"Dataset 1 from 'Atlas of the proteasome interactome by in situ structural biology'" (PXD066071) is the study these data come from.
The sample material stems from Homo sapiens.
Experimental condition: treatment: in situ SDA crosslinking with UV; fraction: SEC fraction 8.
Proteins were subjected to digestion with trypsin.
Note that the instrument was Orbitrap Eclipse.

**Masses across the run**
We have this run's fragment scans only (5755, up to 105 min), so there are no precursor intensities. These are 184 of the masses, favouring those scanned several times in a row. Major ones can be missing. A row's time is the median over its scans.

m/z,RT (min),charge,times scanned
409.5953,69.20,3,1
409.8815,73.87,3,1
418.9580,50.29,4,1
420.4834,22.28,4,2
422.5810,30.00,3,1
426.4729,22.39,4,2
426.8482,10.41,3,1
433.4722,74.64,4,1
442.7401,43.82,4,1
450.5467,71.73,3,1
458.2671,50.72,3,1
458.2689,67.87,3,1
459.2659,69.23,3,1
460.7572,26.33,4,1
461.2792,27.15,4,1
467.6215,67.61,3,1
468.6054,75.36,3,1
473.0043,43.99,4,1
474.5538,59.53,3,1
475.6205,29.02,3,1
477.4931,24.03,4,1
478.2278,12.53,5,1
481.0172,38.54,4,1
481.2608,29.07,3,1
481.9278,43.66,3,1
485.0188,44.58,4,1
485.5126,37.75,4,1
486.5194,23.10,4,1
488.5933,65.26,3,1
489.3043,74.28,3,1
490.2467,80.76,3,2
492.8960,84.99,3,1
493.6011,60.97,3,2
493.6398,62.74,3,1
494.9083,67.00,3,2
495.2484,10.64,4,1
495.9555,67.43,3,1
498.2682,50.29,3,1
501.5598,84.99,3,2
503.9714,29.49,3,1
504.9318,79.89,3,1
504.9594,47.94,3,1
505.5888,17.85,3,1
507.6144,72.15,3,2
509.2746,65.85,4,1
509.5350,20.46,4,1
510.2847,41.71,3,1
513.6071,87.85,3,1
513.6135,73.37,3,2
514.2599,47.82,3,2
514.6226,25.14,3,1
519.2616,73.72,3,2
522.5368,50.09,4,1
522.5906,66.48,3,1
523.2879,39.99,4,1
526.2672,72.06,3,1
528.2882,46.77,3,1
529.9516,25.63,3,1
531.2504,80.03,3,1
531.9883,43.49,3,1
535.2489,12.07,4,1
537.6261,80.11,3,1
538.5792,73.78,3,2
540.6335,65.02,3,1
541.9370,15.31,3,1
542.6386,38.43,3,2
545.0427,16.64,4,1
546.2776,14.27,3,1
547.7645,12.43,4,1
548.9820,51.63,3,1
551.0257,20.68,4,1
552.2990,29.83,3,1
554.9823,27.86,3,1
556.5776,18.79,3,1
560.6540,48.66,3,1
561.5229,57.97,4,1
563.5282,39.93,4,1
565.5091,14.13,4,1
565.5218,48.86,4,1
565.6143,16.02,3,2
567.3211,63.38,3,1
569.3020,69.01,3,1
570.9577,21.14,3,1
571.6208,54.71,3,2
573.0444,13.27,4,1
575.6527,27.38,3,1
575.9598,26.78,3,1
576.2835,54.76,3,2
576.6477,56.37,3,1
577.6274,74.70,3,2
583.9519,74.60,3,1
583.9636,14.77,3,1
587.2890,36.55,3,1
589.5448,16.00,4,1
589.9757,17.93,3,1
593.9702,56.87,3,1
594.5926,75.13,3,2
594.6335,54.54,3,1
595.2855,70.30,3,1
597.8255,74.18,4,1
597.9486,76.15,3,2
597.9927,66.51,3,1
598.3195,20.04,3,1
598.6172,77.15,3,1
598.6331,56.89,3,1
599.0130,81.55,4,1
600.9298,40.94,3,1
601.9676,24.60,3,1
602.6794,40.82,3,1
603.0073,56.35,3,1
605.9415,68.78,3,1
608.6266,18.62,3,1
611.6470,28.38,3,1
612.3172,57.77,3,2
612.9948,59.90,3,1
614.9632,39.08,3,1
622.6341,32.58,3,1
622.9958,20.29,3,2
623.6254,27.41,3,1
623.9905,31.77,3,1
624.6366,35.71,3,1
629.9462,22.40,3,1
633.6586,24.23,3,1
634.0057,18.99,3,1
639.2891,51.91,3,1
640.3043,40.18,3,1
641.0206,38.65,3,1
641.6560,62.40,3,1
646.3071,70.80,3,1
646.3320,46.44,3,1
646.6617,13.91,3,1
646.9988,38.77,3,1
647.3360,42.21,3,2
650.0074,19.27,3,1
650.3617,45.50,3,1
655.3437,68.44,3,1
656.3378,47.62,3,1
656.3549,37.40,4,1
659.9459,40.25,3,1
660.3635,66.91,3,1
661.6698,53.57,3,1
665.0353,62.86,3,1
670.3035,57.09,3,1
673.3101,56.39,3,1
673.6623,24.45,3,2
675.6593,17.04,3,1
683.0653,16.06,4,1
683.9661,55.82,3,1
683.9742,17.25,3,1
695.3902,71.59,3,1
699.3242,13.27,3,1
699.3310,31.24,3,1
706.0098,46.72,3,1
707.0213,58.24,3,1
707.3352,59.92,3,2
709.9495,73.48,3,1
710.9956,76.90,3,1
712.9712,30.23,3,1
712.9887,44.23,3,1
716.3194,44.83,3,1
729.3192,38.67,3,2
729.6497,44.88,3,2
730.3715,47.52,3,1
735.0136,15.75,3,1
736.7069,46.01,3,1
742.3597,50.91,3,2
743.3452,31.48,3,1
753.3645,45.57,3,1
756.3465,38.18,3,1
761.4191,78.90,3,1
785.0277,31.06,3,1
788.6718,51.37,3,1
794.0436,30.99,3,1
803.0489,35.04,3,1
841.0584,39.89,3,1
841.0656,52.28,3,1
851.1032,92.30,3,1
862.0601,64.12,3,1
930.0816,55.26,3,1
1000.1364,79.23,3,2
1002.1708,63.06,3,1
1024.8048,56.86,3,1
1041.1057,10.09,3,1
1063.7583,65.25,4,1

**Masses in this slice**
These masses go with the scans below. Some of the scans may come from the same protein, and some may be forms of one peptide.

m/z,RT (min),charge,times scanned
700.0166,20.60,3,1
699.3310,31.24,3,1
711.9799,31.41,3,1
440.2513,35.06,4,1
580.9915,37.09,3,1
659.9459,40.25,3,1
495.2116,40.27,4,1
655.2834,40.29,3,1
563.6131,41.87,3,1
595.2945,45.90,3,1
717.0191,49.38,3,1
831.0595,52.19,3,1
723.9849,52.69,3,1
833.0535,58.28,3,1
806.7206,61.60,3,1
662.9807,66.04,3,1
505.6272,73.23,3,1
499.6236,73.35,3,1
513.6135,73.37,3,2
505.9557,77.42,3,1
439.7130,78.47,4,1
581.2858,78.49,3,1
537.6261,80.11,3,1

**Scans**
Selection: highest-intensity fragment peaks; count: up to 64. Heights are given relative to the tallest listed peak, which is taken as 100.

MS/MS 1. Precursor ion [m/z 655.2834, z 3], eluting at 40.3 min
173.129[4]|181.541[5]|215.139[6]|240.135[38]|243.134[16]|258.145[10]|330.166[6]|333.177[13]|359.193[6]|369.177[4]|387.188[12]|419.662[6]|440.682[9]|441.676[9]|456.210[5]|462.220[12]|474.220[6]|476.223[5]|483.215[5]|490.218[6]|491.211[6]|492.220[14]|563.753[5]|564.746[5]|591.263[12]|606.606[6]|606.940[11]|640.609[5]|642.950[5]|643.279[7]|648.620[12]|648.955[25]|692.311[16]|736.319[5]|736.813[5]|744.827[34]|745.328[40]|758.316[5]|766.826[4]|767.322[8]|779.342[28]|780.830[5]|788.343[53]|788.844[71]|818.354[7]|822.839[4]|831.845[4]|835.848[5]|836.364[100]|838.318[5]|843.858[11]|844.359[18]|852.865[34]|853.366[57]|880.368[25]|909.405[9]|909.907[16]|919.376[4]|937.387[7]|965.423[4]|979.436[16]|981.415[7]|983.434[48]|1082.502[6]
Candidates: no peptide assigned

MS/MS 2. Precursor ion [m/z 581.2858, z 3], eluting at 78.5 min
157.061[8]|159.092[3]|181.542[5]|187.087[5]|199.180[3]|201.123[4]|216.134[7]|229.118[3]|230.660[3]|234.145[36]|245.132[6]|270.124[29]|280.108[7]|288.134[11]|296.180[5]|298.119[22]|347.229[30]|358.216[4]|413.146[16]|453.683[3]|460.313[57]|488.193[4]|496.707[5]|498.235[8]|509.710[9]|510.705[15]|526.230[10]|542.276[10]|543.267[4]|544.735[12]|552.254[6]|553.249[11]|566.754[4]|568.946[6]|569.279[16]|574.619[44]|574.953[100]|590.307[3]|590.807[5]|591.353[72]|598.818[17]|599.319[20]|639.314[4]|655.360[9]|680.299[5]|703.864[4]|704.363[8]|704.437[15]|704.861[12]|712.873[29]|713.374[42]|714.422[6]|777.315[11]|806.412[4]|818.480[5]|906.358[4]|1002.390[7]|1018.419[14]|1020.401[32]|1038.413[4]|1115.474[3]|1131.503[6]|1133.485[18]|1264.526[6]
Candidates:
#1 EWDLLNENIMLLSK + an aluminium ion in place of three protons (+23.958 Da) (site open) (0.90)
Assignments:
imm W	159.092
int. LS	201.123
y2-H2O	216.134
int. DL	229.118
y4^2	230.660
y2	234.145
int. IM	245.132
a2	288.134
y5^2	296.180
b2-H2O	298.119
y3	347.229
int. IML	358.216
b3-H2O	413.146
y4	460.313
b4-H2O	526.230
y9^2	543.267
y10-H2O^2	590.807
y5	591.353
b5-H2O	639.314
y6	704.437
y12-H2O^2	704.861
y7	818.480
b7-H2O	906.358
b8-H2O	1020.401
b8	1038.413
b9-H2O	1133.485
b10-H2O	1264.526

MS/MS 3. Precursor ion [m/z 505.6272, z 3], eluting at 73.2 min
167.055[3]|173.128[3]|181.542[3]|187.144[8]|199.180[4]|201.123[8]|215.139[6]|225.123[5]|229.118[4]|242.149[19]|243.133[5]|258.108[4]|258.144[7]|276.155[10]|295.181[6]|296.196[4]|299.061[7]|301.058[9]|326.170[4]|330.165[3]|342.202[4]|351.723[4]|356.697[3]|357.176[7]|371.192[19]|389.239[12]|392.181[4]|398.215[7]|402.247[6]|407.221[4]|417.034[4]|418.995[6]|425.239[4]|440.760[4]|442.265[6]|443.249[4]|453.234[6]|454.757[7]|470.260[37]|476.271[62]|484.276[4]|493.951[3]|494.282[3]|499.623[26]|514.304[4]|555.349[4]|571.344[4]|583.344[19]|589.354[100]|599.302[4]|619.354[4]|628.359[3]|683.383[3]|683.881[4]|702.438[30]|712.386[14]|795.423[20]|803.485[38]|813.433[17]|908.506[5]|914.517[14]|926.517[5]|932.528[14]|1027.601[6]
Candidates:
#1 LQEVIETLLSLEK (0.99)
Assignments:
int. LS-CO	173.128
int. TL-CO	187.144
int. LS	201.123
int. TL	215.139
b2-NH3	225.123
int. EV	229.118
b2	242.149
int. IE	243.133
int. QE	258.108
y2-H2O	258.144
y2	276.155
y5^2	295.181
int. SLE	330.165
int. EVI	342.202
y6^2	351.723
int. QEV	357.176
b3	371.192
y3	389.239
y7^2	402.247
a4	442.265
int. VIET	443.249
b4-NH3	453.234
b4	470.260
y4	476.271
precursor-H2O^3	499.623
y9-H2O^2	514.304
a5	555.349
y5-H2O	571.344
b5	583.344
y5	589.354
y11-H2O^2	628.359
y6	702.438
b6	712.386
b7-H2O	795.423
y7	803.485
b7	813.433
b8-H2O	908.506
y8-H2O	914.517
b8	926.517
y8	932.528
y9-H2O	1027.601

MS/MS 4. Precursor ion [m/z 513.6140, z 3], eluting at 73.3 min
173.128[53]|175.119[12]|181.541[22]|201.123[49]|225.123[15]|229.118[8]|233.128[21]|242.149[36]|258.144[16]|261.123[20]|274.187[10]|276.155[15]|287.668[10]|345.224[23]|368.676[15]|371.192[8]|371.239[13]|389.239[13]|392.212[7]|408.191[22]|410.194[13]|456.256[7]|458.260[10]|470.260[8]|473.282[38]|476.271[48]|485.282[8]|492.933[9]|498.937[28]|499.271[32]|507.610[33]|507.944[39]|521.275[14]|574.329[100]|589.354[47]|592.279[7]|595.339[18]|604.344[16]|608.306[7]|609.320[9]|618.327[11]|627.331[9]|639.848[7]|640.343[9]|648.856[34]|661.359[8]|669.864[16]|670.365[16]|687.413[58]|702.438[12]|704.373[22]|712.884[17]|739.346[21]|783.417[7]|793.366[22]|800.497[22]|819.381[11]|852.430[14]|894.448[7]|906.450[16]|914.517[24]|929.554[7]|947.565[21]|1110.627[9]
Candidates: no reliable match

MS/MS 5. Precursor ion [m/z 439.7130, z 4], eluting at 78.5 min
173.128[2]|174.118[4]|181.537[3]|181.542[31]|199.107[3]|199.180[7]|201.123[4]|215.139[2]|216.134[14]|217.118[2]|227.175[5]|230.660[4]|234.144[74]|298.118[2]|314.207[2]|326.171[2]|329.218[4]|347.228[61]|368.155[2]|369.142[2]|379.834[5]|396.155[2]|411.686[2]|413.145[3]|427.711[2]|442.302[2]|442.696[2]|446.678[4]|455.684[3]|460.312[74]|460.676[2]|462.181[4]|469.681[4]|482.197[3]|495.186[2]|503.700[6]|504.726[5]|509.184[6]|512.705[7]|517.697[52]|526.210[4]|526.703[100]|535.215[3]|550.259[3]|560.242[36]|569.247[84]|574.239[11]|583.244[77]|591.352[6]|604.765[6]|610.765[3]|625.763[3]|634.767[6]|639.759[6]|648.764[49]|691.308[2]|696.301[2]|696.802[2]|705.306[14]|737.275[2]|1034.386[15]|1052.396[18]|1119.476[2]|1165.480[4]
Candidates:
#1 EWDLLNENIMLLSK and a calcium ion in place of two protons (+37.947 Da), position not fixed by the fragments (0.40)
#2 another sequence or form (0.60)
Assignments:
y3^2	174.118
y2-H2O	216.134
y2-NH3	217.118
y4^2	230.660
y2	234.144
int. LLS	314.207
y3-H2O	329.218
y3	347.228
y4-H2O	442.302
y4	460.312
y5	591.352
b8-H2O	1034.386
b8	1052.396
b9	1165.480

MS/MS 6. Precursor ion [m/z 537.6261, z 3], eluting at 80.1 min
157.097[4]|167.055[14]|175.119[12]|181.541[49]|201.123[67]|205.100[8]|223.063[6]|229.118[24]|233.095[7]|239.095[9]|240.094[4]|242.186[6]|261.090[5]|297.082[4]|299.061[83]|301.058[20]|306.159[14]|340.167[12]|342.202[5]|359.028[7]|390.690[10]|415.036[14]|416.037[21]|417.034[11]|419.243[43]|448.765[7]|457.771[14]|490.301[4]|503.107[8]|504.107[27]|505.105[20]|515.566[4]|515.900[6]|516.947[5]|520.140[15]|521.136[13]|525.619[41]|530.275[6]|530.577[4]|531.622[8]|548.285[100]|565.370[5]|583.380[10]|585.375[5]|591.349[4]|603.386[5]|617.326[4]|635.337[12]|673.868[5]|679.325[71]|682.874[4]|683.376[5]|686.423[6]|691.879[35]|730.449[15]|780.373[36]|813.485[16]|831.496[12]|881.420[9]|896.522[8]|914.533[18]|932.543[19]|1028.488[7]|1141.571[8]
Candidates:
#1 DLLKLFTTMELMR (0.99)
Assignments:
y1	175.119
a2	201.123
int. TM-CO	205.100
b2	229.118
int. TM	233.095
int. LK	242.186
int. ME	261.090
y2	306.159
y5^2	340.167
b3	342.202
y6^2	390.690
y3	419.243
b8-H2O^2	457.771
int. KLFT	490.301
y4-H2O	530.275
precursor-H2O^3	531.622
y4	548.285
b5-H2O	565.370
b5	583.380
y10^2	635.337
y5	679.325
y11-H2O^2	682.874
y11-H2O^2 13C	683.376
y11^2	691.879
b6	730.449
y6	780.373
b7-H2O	813.485
b7	831.496
y7	881.420
b8-H2O	914.533
b8	932.543
y8	1028.488
y9	1141.571

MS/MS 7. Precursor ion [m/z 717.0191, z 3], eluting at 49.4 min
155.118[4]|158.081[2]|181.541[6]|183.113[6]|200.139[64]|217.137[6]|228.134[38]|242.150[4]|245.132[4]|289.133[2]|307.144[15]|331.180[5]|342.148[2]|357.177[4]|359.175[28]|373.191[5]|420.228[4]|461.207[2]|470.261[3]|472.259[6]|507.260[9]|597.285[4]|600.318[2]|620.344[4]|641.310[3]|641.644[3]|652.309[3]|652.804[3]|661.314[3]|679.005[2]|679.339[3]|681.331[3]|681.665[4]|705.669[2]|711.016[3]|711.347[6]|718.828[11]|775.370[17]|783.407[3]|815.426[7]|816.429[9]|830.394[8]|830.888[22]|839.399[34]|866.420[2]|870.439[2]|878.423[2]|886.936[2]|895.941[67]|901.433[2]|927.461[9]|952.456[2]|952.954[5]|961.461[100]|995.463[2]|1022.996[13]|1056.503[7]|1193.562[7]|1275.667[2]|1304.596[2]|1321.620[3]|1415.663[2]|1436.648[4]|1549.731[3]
Candidates:
#1 NLMIQLDQHEGSYLSIC[+57.0215]K (0.99)
Assignments:
a2	200.139
int. LM-CO	217.137
b2	228.134
int. IQ	242.150
int. LM	245.132
y2-H2O	289.133
y2	307.144
a3	331.180
b3-NH3	342.148
int. QLD	357.177
b3	359.175
int. MIQ	373.191
y3	420.228
int. IQLD	470.261
b4	472.259
y4	507.260
y10^2	597.285
b5	600.318
y5	620.344
y16^3	641.310
y16^3 13C	641.644
y11-H2O^2	652.309
y11-NH3^2	652.804
y11^2	661.314
y17^3	679.005
y17^3 13C	679.339
precursor-H2O^3	711.016
precursor-NH3^3	711.347
y12^2	718.828
y13^2	775.370
y6	783.407
y14-H2O^2	830.394
y14-NH3^2	830.888
y14^2	839.399
y7	870.439
y15-H2O^2	886.936
y15^2	895.941
y8	927.461
y16-H2O^2	952.456
y16-NH3^2	952.954
y16^2	961.461
y9	1056.503
y10	1193.562
y11-NH3	1304.596
y11	1321.620
y12	1436.648
y13	1549.731

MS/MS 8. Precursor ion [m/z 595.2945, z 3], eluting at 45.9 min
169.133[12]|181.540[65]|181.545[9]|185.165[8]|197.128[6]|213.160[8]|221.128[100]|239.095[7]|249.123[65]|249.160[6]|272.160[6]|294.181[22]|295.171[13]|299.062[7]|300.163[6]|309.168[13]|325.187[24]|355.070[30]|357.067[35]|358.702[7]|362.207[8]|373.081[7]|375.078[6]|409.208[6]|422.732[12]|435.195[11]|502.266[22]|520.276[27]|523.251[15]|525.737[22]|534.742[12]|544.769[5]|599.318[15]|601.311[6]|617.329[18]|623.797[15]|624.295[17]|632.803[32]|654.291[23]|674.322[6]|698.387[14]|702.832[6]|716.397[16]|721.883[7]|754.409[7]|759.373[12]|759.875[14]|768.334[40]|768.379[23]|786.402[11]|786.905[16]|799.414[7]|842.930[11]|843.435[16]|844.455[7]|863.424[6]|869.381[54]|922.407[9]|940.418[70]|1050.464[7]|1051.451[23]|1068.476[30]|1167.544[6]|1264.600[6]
Candidates:
#1 TFIGTPVQATNMNDFK (0.99)
Assignments:
int. PV-CO	169.133
int. PV	197.128
a2	221.128
b2	249.123
int. IGT	272.160
y2	294.181
int. PVQ	325.187
b3	362.207
y3	409.208
y7^2	435.195
b5-H2O	502.266
b5	520.276
y4	523.251
y9-H2O^2	525.737
y9^2	534.742
b6-H2O	599.318
b6	617.329
y11-H2O^2	623.797
y11-NH3^2	624.295
y11^2	632.803
y5	654.291
y12-H2O^2	674.322
b7-H2O	698.387
y13-H2O^2	702.832
b7	716.397
y14-H2O^2	759.373
y14-H2O^2 13C	759.875
y6	768.334
y14^2	768.379
b8	844.455
y7	869.381
y8-H2O	922.407
y8	940.418
y9-H2O	1050.464
y9-NH3	1051.451
y9	1068.476
y10	1167.544
y11	1264.600

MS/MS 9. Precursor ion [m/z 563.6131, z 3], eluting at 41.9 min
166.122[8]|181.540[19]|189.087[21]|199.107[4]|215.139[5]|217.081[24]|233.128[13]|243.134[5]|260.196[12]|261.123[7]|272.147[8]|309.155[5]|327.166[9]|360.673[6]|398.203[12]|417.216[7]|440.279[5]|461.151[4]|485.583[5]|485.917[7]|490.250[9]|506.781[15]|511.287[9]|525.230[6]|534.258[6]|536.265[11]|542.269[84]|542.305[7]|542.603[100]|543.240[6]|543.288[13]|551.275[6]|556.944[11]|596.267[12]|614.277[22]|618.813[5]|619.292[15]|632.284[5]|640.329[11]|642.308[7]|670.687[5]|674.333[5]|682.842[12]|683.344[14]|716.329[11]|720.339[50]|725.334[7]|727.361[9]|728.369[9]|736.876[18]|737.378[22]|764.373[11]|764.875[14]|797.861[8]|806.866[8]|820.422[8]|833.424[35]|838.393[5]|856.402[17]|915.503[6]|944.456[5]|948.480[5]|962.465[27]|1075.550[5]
Candidates:
#1 SEPTQALELTEDDIK (0.99)
Assignments:
a2	189.087
b2	217.081
y2	260.196
int. PTQ-H2O	309.155
int. PTQ	327.166
y6^2	360.673
int. PTQA	398.203
y7^2	417.216
int. TEDD	461.151
y4	490.250
int. PTQAL	511.287
b5-H2O	525.230
b5	543.240
b6-H2O	596.267
b6	614.277
y5	619.292
int. PTQALE	640.329
y6	720.339
b7	727.361
y13-NH3^2	728.369
y13^2	736.876
y13^2 13C	737.378
y7	833.424
b8-H2O	838.393
b8	856.402
y8-H2O	944.456
y8	962.465
y9	1075.550

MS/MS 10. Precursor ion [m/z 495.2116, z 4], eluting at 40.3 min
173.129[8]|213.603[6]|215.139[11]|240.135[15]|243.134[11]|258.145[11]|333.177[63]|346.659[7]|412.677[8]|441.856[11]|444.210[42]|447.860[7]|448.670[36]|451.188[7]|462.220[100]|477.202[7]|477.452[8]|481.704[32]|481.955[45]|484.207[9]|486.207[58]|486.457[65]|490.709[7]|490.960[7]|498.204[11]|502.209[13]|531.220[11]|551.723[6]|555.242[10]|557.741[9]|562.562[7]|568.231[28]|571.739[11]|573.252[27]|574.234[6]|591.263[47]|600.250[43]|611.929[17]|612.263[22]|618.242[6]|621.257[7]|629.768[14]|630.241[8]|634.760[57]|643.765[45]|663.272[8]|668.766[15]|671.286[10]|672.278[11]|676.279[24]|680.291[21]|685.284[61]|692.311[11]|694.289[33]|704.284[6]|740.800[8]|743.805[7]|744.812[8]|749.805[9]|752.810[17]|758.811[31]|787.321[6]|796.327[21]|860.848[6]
Candidates:
#1 GSLESPATDVFGSTEEGEK with a calcium ion in place of two protons (+37.947 Da) (unlocalised) (0.90)
Assignments:
b3-H2O	240.135
b3	258.145
y3	333.177
y6^2	346.659
y4-H2O	444.210
y4	462.220
precursor-H2O^4	490.709
precursor-NH3^4	490.960
y5-H2O	573.252
y5-NH3	574.234
y5	591.263
y11^2	618.242
y12^2	668.766
y6	692.311
y13^2	704.284
y14-H2O^2	743.805
y14^2	752.810
y15-H2O^2	787.321
y15^2	796.327
y16^2	860.848

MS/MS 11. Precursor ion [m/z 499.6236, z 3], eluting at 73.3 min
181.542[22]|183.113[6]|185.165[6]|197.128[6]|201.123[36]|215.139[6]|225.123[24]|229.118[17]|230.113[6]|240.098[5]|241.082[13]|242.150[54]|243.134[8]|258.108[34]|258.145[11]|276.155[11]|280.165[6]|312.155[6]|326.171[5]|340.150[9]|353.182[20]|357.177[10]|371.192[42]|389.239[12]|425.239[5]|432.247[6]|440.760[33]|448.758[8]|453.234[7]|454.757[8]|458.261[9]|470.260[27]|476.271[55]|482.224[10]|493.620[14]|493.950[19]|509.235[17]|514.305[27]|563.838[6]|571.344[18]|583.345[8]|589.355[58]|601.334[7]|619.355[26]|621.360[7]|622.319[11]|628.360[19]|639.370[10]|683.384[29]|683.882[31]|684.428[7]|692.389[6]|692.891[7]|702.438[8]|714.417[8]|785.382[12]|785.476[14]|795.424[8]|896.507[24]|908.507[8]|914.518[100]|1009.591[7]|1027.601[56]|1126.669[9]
Relative to scan 3, this peptide measures about 18.01 Da lighter. Shared peaks include that scan's b3, b4, b5, y2, y3, y4, y5 and y6. Shifted by that mass: that scan's b7 to 795.424, b8 to 908.507, y7 to 785.476, y8 to 914.518.
Candidates:
#1 LQEVIET[-18.0106]LLSLEK (0.85)
#2 another sequence or form (0.15)
Assignments:
int. LS-H2O	183.113
int. T[-18.0106]L	197.128
int. LS	201.123
int. IE-CO	215.139
b2-NH3	225.123
int. EV	229.118
int. QE-CO	230.113
int. QE-H2O	240.098
b2	242.150
int. IE	243.134
int. QE	258.108
y2-H2O	258.145
y2	276.155
int. IET[-18.0106]	326.171
b3-H2O	353.182
int. QEV	357.177
b3	371.192
y3	389.239
int. VIET[-18.0106]	425.239
y8-H2O^2	448.758
b4-NH3	453.234
y4-H2O	458.261
b4	470.260
y4	476.271
precursor-H2O^3	493.620
precursor-NH3^3	493.950
y9^2	514.305
y10^2	563.838
y5-H2O	571.344
b5	583.345
y5	589.355
y11-H2O^2	619.355
y11^2	628.360
y12-H2O^2	683.384
y12-NH3^2	683.882
y6-H2O	684.428
y12^2	692.389
y12^2 13C	692.891
y6	702.438
y7	785.476
b7	795.424
y8-H2O	896.507
b8	908.507
y8	914.518
y9-H2O	1009.591
y9	1027.601
y10	1126.669

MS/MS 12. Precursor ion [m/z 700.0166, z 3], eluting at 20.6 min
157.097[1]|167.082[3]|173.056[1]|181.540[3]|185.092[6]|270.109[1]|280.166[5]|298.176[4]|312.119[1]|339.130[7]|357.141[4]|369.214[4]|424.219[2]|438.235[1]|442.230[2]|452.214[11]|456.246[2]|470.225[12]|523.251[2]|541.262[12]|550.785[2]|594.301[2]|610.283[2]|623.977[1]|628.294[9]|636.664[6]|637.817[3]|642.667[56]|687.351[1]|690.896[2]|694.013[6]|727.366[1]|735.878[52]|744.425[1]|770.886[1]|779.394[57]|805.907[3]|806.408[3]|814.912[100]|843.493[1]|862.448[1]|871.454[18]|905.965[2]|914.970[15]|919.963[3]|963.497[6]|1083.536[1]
Candidates:
#1 GDPSIASPVSSPC[+57.0215]RPVSSAAR (0.99)
Assignments:
int. PS-CO	157.097
int. PS-H2O	167.082
b2	173.056
int. PS	185.092
b3	270.109
int. PSI-H2O	280.166
int. PSI	298.176
b4-H2O	339.130
b4	357.141
int. PSIA	369.214
a5	442.230
b5-H2O	452.214
int. PSIAS	456.246
b5	470.225
b6-H2O	523.251
b6	541.262
y10^2	550.785
y11^2	594.301
b7-H2O	610.283
b7	628.294
y12^2	637.817
y19^3	642.667
y13^2	687.351
precursor-H2O^3	694.013
y14-NH3^2	727.366
y14^2	735.878
y15-NH3^2	770.886
y15^2	779.394
y16-H2O^2	805.907
b9-H2O	806.408
y16^2	814.912
y17-H2O^2	862.448
y17^2	871.454
y18-H2O^2	905.965
y18^2	914.970
y19^2	963.497
y10-NH3	1083.536

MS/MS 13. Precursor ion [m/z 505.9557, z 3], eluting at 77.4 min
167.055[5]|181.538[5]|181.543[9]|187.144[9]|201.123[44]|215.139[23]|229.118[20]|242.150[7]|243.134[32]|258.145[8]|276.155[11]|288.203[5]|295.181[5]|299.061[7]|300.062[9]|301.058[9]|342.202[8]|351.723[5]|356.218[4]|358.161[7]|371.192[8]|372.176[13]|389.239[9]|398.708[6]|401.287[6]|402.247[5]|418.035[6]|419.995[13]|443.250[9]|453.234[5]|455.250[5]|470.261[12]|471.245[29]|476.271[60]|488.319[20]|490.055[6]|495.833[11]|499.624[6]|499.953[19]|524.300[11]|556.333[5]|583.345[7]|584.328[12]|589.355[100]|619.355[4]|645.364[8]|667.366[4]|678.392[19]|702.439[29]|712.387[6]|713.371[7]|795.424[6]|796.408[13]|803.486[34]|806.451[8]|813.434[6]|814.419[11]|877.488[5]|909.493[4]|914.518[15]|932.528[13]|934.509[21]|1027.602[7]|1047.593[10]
Against scan 3, this peptide measures about 0.99 Da heavier. The peaks in common include that scan's y4, y5, y5^2, y6, y6^2, y7, y7^2 and y8. Shifted by that mass: that scan's b2 to 243.134, b3 to 372.176, b4 to 471.245, b5 to 584.328, b6 to 713.371.
Candidates:
#1 LQ[+0.9840]EVIETLLSLEK (0.98)
Assignments:
int. LS	201.123
a2	215.139
int. EV	229.118
b2	243.134
y2-H2O	258.145
y2	276.155
y5^2	295.181
int. EVI	342.202
y6^2	351.723
int. Q[+0.9840]EV	358.161
b3	372.176
y3	389.239
y7^2	402.247
a4	443.250
b4-H2O	453.234
b4	471.245
y4	476.271
precursor-H2O^3	499.953
a5	556.333
b5	584.328
y5	589.355
y6	702.439
b6	713.371
b7-H2O	796.408
y7	803.486
b7	814.419
b8-H2O	909.493
y8-H2O	914.518
y8	932.528
y9-H2O	1027.602

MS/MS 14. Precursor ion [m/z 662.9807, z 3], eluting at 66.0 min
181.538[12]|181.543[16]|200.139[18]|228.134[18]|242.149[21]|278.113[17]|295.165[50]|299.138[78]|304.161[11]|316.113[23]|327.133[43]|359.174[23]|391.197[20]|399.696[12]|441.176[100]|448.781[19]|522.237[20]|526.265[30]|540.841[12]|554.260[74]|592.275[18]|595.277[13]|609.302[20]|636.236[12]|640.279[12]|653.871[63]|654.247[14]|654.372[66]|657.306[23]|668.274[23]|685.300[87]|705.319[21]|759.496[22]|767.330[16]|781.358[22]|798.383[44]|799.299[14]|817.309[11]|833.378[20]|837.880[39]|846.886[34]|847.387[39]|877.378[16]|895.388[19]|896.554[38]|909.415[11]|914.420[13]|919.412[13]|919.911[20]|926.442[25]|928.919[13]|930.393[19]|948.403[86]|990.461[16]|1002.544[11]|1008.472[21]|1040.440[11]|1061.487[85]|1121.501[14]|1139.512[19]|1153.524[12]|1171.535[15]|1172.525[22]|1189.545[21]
Candidates:
#1 YYNLMIQLDQHEGSYL (0.99)
Assignments:
int. NL-CO	200.139
int. NL	228.134
int. IQ	242.149
int. YN	278.113
y2	295.165
a2	299.138
b2	327.133
int. NLM	359.174
int. YNL	391.197
b3	441.176
y9-H2O^2	522.237
a4	526.265
b4	554.260
y10^2	595.277
precursor-NH3^3	657.306
b5-NH3	668.274
b5	685.300
y6	705.319
b6-NH3	781.358
b6	798.383
y7	833.378
b14-H2O^2	837.880
b14^2	846.886
b14^2 13C	847.387
b7-NH3	909.415
b15-H2O^2	919.412
b15-NH3^2	919.911
b7	926.442
y8-H2O	930.393
y8	948.403
y9	1061.487
y10-H2O	1171.535
y10-NH3	1172.525
y10	1189.545

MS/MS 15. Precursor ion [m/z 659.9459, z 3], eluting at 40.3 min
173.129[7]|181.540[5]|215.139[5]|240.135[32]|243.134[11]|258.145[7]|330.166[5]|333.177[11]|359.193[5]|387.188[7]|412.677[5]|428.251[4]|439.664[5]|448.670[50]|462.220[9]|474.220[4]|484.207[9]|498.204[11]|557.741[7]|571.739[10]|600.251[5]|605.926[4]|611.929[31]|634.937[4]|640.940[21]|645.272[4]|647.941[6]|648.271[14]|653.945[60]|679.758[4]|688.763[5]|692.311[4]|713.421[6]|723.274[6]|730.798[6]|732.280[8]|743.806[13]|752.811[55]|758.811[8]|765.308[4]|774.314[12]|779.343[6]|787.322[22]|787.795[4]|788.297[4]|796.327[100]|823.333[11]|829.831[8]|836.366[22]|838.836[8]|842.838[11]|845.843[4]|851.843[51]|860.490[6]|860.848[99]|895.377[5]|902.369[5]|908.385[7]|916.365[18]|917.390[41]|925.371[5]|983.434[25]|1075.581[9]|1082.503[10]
The same neutral mass as scan 10, at another charge and at about the same time. Shared peaks include that scan's b3, y3, y4, y6, y14^2, y15^2 and y16^2.
Candidates:
#1 GSLESPATDVFGSTEEGEK with a calcium ion in place of two protons (+37.947 Da); the site is not settled (0.90)
Assignments:
int. LE-CO	215.139
b3-H2O	240.135
int. LE	243.134
b3	258.145
int. SLE	330.166
y3	333.177
a4	359.193
b4	387.188
y4	462.220
b5	474.220
y17^3	611.929
y18^3	640.940
precursor-H2O^3	653.945
y6	692.311
y14-H2O^2	743.806
y14^2	752.811
y7	779.343
y15-H2O^2	787.322
y15^2	796.327
y8	836.366
y16-H2O^2	851.843
y16^2	860.848
y17-H2O^2	908.385
y17^2	917.390
y9	983.434
y10	1082.503

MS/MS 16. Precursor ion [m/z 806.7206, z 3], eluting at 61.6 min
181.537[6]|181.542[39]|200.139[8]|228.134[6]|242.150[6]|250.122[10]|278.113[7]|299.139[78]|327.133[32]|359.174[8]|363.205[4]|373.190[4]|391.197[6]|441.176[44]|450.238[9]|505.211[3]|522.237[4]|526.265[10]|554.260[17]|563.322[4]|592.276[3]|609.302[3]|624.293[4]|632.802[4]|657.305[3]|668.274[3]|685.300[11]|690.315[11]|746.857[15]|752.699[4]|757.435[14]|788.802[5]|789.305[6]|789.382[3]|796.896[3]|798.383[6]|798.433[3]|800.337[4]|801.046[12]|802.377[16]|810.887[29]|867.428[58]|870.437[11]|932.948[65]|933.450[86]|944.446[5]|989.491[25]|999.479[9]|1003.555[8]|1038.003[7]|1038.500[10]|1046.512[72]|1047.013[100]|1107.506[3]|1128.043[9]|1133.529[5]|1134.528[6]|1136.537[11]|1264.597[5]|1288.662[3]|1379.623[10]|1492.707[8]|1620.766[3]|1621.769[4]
Relative to scan 14, the neutral mass is about 431.22 Da heavier. The peaks in common include that scan's b2, b3, b4, b5 and b6. Moved by the same mass: scan 14's y6 to 1136.537 (y10 here), y7 to 1264.597 (y11 here), y8 to 1379.623 (y12 here), y9 to 1492.707 (y13 here), y10 to 1620.766 (y14 here).
Candidates:
#1 YYNLMIQLDQHEGSYLSICK (0.99)
Assignments:
int. NL-CO	200.139
int. NL	228.134
int. IQ	242.150
y2	250.122
int. YN	278.113
a2	299.139
b2	327.133
int. NLM	359.174
y3	363.205
int. MIQ	373.190
int. YNL	391.197
b3	441.176
y4	450.238
int. YNLM	522.237
a4	526.265
b4	554.260
y5	563.322
y11-NH3^2	624.293
y11^2	632.802
a5	657.305
b5-NH3	668.274
b5	685.300
y12^2	690.315
y13^2	746.857
b6	798.383
precursor-NH3^3	801.046
y14-NH3^2	802.377
y14^2	810.887
y15^2	867.428
y8	870.437
y16^2	932.948
y16^2 13C	933.450
y17^2	989.491
y9	999.479
y18-NH3^2	1038.003
y18-NH3^2 13C	1038.500
y18^2	1046.512
y18^2 13C	1047.013
y19^2	1128.043
y10	1136.537
y11	1264.597
y12	1379.623
y13	1492.707
y14	1620.766
y14 13C	1621.769

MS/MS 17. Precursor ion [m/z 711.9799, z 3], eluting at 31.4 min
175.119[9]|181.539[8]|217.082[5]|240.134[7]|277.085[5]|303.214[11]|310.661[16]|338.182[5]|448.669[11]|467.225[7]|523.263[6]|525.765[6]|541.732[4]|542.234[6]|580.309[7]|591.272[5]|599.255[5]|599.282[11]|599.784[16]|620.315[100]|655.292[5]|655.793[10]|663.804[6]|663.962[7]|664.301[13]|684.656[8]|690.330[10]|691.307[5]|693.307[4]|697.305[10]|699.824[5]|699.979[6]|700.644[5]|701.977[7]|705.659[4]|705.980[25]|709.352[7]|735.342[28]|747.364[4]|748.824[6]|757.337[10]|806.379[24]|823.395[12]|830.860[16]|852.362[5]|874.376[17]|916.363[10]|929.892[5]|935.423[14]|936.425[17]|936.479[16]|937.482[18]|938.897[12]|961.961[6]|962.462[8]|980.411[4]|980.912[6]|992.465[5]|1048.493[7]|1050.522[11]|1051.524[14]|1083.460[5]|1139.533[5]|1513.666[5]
Candidates:
#1 GSLESPATDVFGSTEEGEKR, carrying a calcium ion in place of two protons (+37.947 Da) at an undetermined site (0.40)
#2 another sequence or form (0.60)
Assignments:
y1	175.119
b3-H2O	240.134
y2	303.214
y18^3	663.962
y18^3 13C	664.301
precursor-H2O^3	705.980
y6	747.364
y15^2	830.860
y16^2	874.376
y17-H2O^2	929.892
y17^2	938.897
b19^2	980.411
b19^2 13C	980.912
y9	992.465
y10	1139.533

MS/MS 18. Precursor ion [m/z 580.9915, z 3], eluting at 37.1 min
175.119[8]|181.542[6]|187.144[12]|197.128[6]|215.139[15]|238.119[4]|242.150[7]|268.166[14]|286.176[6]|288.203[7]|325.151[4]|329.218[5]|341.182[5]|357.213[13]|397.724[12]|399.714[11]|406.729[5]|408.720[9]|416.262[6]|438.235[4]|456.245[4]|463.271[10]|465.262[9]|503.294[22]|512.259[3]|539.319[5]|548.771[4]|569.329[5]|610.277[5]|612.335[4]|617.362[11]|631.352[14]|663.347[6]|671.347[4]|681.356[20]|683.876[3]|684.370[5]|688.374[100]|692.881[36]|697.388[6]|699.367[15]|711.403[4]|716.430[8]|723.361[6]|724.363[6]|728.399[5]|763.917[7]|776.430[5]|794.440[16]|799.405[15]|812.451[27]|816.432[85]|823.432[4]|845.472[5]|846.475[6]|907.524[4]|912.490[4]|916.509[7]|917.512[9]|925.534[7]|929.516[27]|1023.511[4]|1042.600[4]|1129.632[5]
Candidates:
#1 LTAAPSASLLQGQSQIR (0.99)
Assignments:
y1	175.119
a2	187.144
b2-H2O	197.128
b2	215.139
int. LQ	242.150
b3-H2O	268.166
b3	286.176
y2	288.203
a4	329.218
int. TAAP	341.182
b4	357.213
y7-H2O^2	399.714
y7^2	408.720
y3	416.262
int. PSASL	456.245
y8^2	465.262
y4	503.294
int. PSASLL	569.329
b7	612.335
y5	631.352
y6-NH3	671.347
b8-H2O	681.356
y13-H2O^2	683.876
y13-NH3^2	684.370
y6	688.374
y13^2	692.881
b8	699.367
y14^2	728.399
y15^2	763.917
b9-H2O	794.440
y7-NH3	799.405
b9	812.451
y7	816.432
b10-H2O	907.524
y8-NH3	912.490
b10	925.534
y8	929.516
y9	1042.600
y10	1129.632

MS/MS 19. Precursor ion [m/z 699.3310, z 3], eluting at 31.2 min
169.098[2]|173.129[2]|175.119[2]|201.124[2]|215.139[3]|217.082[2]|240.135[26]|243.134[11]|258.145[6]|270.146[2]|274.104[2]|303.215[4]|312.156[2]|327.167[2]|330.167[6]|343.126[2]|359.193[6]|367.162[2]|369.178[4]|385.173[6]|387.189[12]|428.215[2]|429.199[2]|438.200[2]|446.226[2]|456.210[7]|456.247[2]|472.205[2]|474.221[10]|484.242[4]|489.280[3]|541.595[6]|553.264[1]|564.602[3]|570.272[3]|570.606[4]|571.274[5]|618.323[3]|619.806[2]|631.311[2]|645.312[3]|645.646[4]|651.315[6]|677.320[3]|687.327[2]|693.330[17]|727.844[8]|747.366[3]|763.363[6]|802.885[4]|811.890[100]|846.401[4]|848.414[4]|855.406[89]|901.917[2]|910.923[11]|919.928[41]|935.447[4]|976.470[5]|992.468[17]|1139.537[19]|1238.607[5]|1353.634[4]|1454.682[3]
Compared with scan 10, this peptide measures about 118.15 Da heavier. Recurring here: scan 10's b3. Moved by the same mass, divided by the ion's charge: scan 10's y11^2 to 677.320 (y12^2 here), y12^2 to 727.844 (y13^2 here), y13^2 to 763.363 (y14^2 here), y14^2 to 811.890 (y15^2 here), y15^2 to 855.406 (y16^2 here).
Candidates:
#1 GSLESPATDVFGSTEEGEKR (0.99)
Assignments:
int. PA	169.098
int. SL-CO	173.129
y1	175.119
int. SL	201.124
int. LE-CO	215.139
int. ES	217.082
b3-H2O	240.135
int. LE	243.134
b3	258.145
int. PAT	270.146
y2	303.215
int. SLE-H2O	312.156
int. SLE	330.167
a4	359.193
b4-H2O	369.178
int. ESPA	385.173
b4	387.189
a5	446.226
b5-H2O	456.210
b5	474.221
int. PATDV	484.242
y4	489.280
b6-H2O	553.264
y10^2	570.272
b6	571.274
y5	618.323
y11^2	619.806
int. PATDVF	631.311
y18^3	651.315
y12^2	677.320
precursor-H2O^3	693.330
y13^2	727.844
y6	747.366
y14^2	763.363
y15-H2O^2	802.885
y15^2	811.890
y16-H2O^2	846.401
y7	848.414
y16^2	855.406
y17-H2O^2	910.923
y17^2	919.928
y8	935.447
y18^2	976.470
y9	992.468
y10	1139.537
y11	1238.607
y12	1353.634
y13	1454.682

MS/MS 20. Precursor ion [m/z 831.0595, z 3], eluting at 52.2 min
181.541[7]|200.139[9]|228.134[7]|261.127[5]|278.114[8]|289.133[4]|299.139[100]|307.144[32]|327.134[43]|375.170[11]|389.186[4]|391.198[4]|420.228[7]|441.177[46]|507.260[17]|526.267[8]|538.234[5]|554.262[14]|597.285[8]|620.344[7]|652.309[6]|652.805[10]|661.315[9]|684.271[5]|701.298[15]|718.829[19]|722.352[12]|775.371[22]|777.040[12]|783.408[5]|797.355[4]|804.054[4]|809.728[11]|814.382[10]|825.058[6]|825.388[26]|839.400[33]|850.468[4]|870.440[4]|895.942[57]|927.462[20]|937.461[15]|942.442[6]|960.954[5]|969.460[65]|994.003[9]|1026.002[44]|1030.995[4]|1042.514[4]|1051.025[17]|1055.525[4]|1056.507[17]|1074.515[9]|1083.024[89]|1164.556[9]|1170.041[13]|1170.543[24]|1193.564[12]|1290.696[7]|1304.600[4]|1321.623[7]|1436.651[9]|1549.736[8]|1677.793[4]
Compared with scan 16, this peptide measures about 73.02 Da heavier. The peaks in common include that scan's b2, b3 and b4. Moved by the same mass, divided by the ion's charge: scan 16's y16^2 to 969.460, y17^2 to 1026.002, y18^2 to 1083.024, y19^2 to 1164.556.
Candidates:
#1 YYNLM[+15.9949]IQLDQHEGSYLSIC[+57.0215]K (0.99)
Assignments:
int. NL-CO	200.139
int. NL	228.134
int. LM[+15.9949]	261.127
int. YN	278.114
y2-H2O	289.133
a2	299.139
y2	307.144
b2	327.134
int. NLM[+15.9949]	375.170
int. M[+15.9949]IQ	389.186
int. YNL	391.198
y3	420.228
b3	441.177
y4	507.260
a4	526.267
int. YNLM[+15.9949]	538.234
b4	554.262
y10^2	597.285
y5	620.344
y11-H2O^2	652.309
y11-NH3^2	652.805
y11^2	661.315
b5-NH3	684.271
b5	701.298
y12^2	718.829
y18^3	722.352
y13^2	775.371
y6	783.408
b6-NH3	797.355
precursor-CH4SO^3	809.728
b6	814.382
precursor-H2O^3	825.058
precursor-NH3^3	825.388
y14^2	839.400
y7	870.440
y15^2	895.942
y8	927.462
y16-CH4SO^2	937.461
b7	942.442
y16-NH3^2	960.954
y16^2	969.460
y17-CH4SO^2	994.003
y17^2	1026.002
y18-CH4SO^2	1051.025
b8	1055.525
y9	1056.507
y18-NH3^2	1074.515
y18^2	1083.024
y19^2	1164.556
b9	1170.543
y10	1193.564
y11-NH3	1304.600
y11	1321.623
y12	1436.651
y13	1549.736
y14	1677.793

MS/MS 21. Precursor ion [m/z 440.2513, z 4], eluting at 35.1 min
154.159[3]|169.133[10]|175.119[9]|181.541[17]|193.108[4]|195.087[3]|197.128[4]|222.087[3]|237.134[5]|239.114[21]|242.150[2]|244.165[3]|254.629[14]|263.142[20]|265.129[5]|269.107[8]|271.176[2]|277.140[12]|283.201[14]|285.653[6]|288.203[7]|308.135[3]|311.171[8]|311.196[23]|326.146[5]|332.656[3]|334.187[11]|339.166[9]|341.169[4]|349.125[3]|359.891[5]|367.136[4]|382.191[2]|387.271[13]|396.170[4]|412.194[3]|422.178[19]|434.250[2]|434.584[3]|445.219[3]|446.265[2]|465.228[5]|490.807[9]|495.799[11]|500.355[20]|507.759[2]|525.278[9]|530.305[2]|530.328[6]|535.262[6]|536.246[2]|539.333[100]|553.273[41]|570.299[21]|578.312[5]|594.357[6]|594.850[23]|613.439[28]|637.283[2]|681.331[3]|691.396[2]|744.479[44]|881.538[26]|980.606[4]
Candidates:
#1 THSNLQPVHMILVLR (0.99)
Assignments:
int. PV-CO	169.133
y1	175.119
int. PV	197.128
int. VH	237.134
b2	239.114
int. LQ	242.150
int. HM	269.107
y2-NH3	271.176
b5^2	277.140
y2	288.203
b3-H2O	308.135
b3	326.146
b6-NH3^2	332.656
int. PVH	334.187
b6^2	341.169
y9^3	359.891
int. HMI	382.191
y3	387.271
b4-H2O	422.178
int. PVHM	465.228
y8^2	490.807
y4	500.355
b9^2	507.759
a5	525.278
b5-H2O	535.262
b5-NH3	536.246
y9^2	539.333
b5	553.273
int. PVHMI	578.312
y10-NH3^2	594.850
y5	613.439
b6	681.331
int. PVHMIL	691.396
y6	744.479
y7	881.538
y8	980.606

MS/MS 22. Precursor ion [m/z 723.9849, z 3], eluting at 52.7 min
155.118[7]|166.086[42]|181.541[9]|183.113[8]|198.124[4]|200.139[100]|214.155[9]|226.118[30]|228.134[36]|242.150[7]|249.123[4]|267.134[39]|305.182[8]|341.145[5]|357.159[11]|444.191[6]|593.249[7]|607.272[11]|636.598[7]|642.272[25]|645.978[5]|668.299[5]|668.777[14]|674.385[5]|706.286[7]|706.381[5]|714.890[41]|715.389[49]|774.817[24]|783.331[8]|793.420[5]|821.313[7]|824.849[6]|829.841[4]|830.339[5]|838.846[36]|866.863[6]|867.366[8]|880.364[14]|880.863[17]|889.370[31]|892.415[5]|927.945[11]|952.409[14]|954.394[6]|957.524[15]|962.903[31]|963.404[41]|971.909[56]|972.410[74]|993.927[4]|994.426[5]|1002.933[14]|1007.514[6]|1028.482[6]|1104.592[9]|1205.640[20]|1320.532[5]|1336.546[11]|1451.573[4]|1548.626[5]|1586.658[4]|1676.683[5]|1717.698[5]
Candidates:
#1 NIPQMSFDDTEREPDQTF (0.90)
Assignments:
y1	166.086
a2	200.139
b2	228.134
y2-H2O	249.123
y2	267.134
int. PDQ	341.145
int. PQM	357.159
int. PQMS	444.191
y5	607.272
int. PQMSFD	706.286
y7	892.415
b16^2	952.409
y16-H2O^2	962.903
y16-NH3^2	963.404
y16^2	971.909
y16^2 13C	972.410
b17-H2O^2	993.927
b17-NH3^2	994.426
b17^2	1002.933
y13	1586.658
y14	1717.698

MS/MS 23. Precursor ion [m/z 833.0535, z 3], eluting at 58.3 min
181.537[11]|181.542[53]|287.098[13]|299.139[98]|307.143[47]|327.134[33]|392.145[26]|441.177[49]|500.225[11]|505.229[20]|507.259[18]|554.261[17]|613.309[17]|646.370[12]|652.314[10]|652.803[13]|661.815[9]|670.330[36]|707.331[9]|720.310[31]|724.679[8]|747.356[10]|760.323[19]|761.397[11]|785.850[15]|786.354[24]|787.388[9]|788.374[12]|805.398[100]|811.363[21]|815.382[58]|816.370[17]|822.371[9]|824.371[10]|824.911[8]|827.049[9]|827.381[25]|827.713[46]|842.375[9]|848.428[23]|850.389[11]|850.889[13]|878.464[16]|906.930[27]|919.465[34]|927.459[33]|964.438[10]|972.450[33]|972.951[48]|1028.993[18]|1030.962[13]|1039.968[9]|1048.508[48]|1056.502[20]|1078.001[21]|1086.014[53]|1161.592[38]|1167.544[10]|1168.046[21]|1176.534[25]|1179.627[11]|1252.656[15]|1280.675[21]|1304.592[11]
Compared with scan 16, the neutral mass is about 79.00 Da heavier. Shared peaks include that scan's b2, b3 and b4. Shifted by that mass, divided by the ion's charge: that scan's y13^2 to 786.354, y14^2 to 850.389, y15^2 to 906.930, y16^2 to 972.450, y17^2 to 1028.993.
Candidates:
#1 YYNLMIQLDQHEGSYLSIC[+57.0215]K, carrying a sodium ion in place of a proton (+21.982 Da) at an undetermined site (0.90)
Assignments:
a2	299.139
y2	307.143
b2	327.134
b3	441.177
y4	507.259
b4	554.261
y11-H2O^2	652.314
y11-NH3^2	652.803
b12^2	785.850
y13^2	786.354
precursor-H2O^3	827.049
precursor-NH3^3	827.381
precursor-NH3^3 13C	827.713
y14^2	850.389
y14^2 13C	850.889
y15^2	906.930
y8	927.459
y16^2	972.450
y16^2 13C	972.951
y17^2	1028.993
b17-NH3^2	1030.962
y9	1056.502
y18^2	1086.014
y19^2	1167.544
y19^2 13C	1168.046
b9	1176.534
b10	1304.592

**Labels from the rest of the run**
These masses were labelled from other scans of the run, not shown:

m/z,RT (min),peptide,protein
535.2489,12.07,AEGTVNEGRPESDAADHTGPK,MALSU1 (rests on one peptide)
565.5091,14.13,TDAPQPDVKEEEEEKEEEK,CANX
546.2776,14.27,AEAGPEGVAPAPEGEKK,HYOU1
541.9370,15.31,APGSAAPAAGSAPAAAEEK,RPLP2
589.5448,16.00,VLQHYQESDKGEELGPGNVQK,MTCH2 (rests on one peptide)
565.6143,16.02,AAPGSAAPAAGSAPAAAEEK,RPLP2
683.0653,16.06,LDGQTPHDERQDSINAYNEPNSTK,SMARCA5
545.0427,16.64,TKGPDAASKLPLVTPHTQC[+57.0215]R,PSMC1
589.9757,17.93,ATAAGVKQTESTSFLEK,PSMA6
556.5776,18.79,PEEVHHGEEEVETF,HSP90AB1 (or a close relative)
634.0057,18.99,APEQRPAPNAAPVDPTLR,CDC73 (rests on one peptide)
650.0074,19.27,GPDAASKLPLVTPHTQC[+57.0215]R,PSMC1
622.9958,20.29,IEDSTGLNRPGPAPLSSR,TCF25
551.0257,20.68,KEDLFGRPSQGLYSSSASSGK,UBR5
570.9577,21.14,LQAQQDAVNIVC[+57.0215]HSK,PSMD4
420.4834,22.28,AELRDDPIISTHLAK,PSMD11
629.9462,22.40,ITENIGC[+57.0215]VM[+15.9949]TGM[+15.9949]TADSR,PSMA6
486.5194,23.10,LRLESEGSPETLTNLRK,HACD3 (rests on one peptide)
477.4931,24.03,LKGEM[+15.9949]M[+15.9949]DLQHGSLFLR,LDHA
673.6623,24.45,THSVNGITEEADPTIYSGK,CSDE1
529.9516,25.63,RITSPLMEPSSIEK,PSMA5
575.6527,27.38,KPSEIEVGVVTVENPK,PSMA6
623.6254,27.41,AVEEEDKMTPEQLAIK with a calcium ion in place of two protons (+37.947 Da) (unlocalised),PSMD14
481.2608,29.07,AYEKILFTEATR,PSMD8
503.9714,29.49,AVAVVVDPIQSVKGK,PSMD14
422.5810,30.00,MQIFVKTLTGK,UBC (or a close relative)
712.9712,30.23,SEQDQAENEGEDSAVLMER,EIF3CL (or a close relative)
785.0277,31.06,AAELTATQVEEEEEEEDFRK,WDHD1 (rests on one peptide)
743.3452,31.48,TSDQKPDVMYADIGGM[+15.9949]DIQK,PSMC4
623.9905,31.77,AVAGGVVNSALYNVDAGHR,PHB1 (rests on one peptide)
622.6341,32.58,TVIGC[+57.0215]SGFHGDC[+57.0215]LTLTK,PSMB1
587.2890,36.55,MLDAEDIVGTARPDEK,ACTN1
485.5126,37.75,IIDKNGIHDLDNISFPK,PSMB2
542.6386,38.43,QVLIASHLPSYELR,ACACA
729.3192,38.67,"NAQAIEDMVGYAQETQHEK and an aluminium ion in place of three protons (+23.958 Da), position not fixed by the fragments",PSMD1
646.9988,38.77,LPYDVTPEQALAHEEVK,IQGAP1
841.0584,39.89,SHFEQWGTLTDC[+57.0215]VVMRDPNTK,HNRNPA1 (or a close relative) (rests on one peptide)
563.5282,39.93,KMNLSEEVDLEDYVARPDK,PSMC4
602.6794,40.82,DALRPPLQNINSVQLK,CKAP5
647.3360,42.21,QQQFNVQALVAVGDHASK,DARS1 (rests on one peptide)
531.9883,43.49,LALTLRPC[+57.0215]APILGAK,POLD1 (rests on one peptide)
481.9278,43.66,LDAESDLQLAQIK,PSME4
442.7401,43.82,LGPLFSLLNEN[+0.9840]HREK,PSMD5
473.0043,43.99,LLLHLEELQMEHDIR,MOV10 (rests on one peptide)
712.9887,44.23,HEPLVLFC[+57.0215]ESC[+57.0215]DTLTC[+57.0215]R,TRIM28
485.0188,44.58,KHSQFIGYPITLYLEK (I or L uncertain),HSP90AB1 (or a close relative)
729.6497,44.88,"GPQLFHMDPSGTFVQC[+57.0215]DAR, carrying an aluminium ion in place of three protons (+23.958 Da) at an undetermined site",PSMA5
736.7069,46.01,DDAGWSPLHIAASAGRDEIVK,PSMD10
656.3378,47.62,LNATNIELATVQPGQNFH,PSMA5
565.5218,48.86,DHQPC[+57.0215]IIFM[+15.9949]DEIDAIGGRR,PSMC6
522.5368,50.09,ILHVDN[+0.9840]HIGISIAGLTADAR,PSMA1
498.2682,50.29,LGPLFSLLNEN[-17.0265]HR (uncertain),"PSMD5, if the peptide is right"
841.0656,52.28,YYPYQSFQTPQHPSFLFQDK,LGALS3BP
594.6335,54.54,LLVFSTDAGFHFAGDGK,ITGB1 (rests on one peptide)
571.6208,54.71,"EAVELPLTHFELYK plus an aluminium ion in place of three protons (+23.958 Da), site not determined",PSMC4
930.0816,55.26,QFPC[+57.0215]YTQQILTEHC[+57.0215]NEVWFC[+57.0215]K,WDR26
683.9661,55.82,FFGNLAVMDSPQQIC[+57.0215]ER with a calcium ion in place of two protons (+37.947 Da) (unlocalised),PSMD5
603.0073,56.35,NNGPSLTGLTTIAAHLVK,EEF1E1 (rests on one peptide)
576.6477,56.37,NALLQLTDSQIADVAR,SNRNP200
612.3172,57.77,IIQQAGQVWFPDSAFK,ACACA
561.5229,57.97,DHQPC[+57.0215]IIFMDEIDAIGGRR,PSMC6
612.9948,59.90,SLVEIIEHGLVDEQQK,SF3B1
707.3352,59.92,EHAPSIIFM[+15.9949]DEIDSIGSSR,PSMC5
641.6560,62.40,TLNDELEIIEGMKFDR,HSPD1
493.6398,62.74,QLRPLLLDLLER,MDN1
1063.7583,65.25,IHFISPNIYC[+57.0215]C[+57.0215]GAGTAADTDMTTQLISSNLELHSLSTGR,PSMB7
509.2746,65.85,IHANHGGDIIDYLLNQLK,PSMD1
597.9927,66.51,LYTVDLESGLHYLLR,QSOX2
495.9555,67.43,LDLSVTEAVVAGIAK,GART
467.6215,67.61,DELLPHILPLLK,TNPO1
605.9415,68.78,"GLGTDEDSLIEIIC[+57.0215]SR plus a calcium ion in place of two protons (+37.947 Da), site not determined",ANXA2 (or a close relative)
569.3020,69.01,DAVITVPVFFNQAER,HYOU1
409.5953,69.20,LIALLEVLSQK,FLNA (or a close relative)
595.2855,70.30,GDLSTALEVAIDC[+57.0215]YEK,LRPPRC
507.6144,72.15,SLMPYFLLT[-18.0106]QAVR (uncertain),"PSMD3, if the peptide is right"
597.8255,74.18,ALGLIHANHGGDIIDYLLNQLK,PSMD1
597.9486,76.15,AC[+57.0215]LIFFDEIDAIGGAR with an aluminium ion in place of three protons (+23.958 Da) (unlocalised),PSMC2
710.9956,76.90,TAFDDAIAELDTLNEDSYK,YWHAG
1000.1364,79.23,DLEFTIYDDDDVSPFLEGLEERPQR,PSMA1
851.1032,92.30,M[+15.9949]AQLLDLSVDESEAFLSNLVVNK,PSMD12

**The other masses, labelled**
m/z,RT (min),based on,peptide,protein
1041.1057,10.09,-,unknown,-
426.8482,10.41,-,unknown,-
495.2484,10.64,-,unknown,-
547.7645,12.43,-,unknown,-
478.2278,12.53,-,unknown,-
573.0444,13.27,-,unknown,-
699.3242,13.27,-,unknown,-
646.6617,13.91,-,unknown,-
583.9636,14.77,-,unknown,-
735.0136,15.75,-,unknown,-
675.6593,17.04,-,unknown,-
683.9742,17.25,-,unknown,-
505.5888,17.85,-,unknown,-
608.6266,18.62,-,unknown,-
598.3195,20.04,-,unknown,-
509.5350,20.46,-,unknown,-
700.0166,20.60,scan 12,GDPSIASPVSSPC[+57.0215]RPVSSAAR,MIDN
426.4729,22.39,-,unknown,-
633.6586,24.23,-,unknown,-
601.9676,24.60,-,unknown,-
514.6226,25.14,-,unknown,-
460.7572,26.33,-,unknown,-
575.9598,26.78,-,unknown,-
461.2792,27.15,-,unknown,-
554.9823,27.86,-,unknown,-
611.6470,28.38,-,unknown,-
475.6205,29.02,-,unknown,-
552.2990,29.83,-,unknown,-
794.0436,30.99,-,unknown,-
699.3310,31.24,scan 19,GSLESPATDVFGSTEEGEKR,PSMD12
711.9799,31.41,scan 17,"GSLESPATDVFGSTEEGEKR plus a calcium ion in place of two protons (+37.947 Da), site not determined (only a guess)","PSMD12, if the peptide is right"
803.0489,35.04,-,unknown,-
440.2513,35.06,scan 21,THSNLQPVHMILVLR,COPA
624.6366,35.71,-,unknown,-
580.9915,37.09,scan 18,LTAAPSASLLQGQSQIR,MIDN
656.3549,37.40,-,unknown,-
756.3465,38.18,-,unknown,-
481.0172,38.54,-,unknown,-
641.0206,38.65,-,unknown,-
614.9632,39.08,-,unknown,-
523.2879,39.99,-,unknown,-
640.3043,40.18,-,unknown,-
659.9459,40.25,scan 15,"GSLESPATDVFGSTEEGEK, carrying a calcium ion in place of two protons (+37.947 Da) at an undetermined site",PSMD12
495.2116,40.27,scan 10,"GSLESPATDVFGSTEEGEK plus a calcium ion in place of two protons (+37.947 Da), site not determined",PSMD12
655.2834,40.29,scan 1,unknown,-
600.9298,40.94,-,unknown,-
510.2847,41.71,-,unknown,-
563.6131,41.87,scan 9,SEPTQALELTEDDIK,TXNL1
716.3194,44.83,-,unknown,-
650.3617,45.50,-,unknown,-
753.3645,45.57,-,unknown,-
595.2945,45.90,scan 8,TFIGTPVQATNMNDFK,TXNL1
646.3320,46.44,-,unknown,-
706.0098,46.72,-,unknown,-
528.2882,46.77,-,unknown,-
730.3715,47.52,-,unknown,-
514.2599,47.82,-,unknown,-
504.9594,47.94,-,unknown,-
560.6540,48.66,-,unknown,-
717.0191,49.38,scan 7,NLMIQLDQHEGSYLSIC[+57.0215]K,PSMD12
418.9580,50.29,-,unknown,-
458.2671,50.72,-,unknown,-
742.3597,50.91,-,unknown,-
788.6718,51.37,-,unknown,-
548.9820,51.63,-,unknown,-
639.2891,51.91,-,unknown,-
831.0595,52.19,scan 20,YYNLM[+15.9949]IQLDQHEGSYLSIC[+57.0215]K,PSMD12
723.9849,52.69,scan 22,NIPQMSFDDTEREPDQTF,PITHD1
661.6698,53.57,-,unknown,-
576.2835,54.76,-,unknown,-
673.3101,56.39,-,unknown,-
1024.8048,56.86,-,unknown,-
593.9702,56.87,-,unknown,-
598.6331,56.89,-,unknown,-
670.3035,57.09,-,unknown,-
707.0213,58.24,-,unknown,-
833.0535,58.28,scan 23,"YYNLMIQLDQHEGSYLSIC[+57.0215]K, carrying a sodium ion in place of a proton (+21.982 Da) at an undetermined site",PSMD12
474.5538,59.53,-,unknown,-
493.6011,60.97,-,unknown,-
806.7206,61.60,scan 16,YYNLMIQLDQHEGSYLSICK,PSMD12
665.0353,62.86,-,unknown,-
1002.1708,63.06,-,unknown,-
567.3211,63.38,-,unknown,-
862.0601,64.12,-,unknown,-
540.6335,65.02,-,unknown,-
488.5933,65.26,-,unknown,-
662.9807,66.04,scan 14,YYNLMIQLDQHEGSYL,PSMD12
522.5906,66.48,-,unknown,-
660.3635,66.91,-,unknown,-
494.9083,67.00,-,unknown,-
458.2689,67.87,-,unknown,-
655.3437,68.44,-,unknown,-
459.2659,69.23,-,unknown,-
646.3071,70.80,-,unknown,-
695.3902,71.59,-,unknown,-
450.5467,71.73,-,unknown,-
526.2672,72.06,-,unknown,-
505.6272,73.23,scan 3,LQEVIETLLSLEK,PSMD12
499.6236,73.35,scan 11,LQEVIET[-18.0106]LLSLEK,PSMD12
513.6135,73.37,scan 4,unknown,-
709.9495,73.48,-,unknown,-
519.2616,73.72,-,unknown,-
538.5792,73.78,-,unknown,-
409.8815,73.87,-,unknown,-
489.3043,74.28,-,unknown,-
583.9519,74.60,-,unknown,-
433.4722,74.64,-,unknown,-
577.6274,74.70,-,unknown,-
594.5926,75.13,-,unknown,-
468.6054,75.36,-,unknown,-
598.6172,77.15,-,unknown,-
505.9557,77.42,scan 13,LQ[+0.9840]EVIETLLSLEK,PSMD12
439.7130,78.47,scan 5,"EWDLLNENIMLLSK, carrying a calcium ion in place of two protons (+37.947 Da) at an undetermined site (only a guess)","PSMD12, if the peptide is right"
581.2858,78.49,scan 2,EWDLLNENIMLLSK + an aluminium ion in place of three protons (+23.958 Da) (site open),PSMD12
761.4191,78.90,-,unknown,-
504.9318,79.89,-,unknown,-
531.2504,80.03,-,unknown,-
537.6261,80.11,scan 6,DLLKLFTTMELMR,PSMD12
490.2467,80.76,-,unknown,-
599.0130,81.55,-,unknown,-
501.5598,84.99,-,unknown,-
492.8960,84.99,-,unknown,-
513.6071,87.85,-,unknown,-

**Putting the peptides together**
- Scans 2, 3, 6, 7, 10, 11, 13, 14, 15, 16, 19, 20 and 23: 8 peptides of 26S proteasome non-ATPase regulatory subunit 12 (PSMD12, O00232). These scans cover residues 40-52, 79-92, 226-245, 304-316 and 331-350 of its 456 residues. Scans 5 and 17 may belong here too.
- Scans 8 and 9: 2 peptides of Thioredoxin-like protein 1 (TXNL1, O43396). These scans cover residues 212-226 and 264-279 of its 289 residues.
- Scans 12 and 18: 2 peptides of Midnolin (MIDN, Q504T8). These scans cover residues 180-200 and 355-371 of its 468 residues.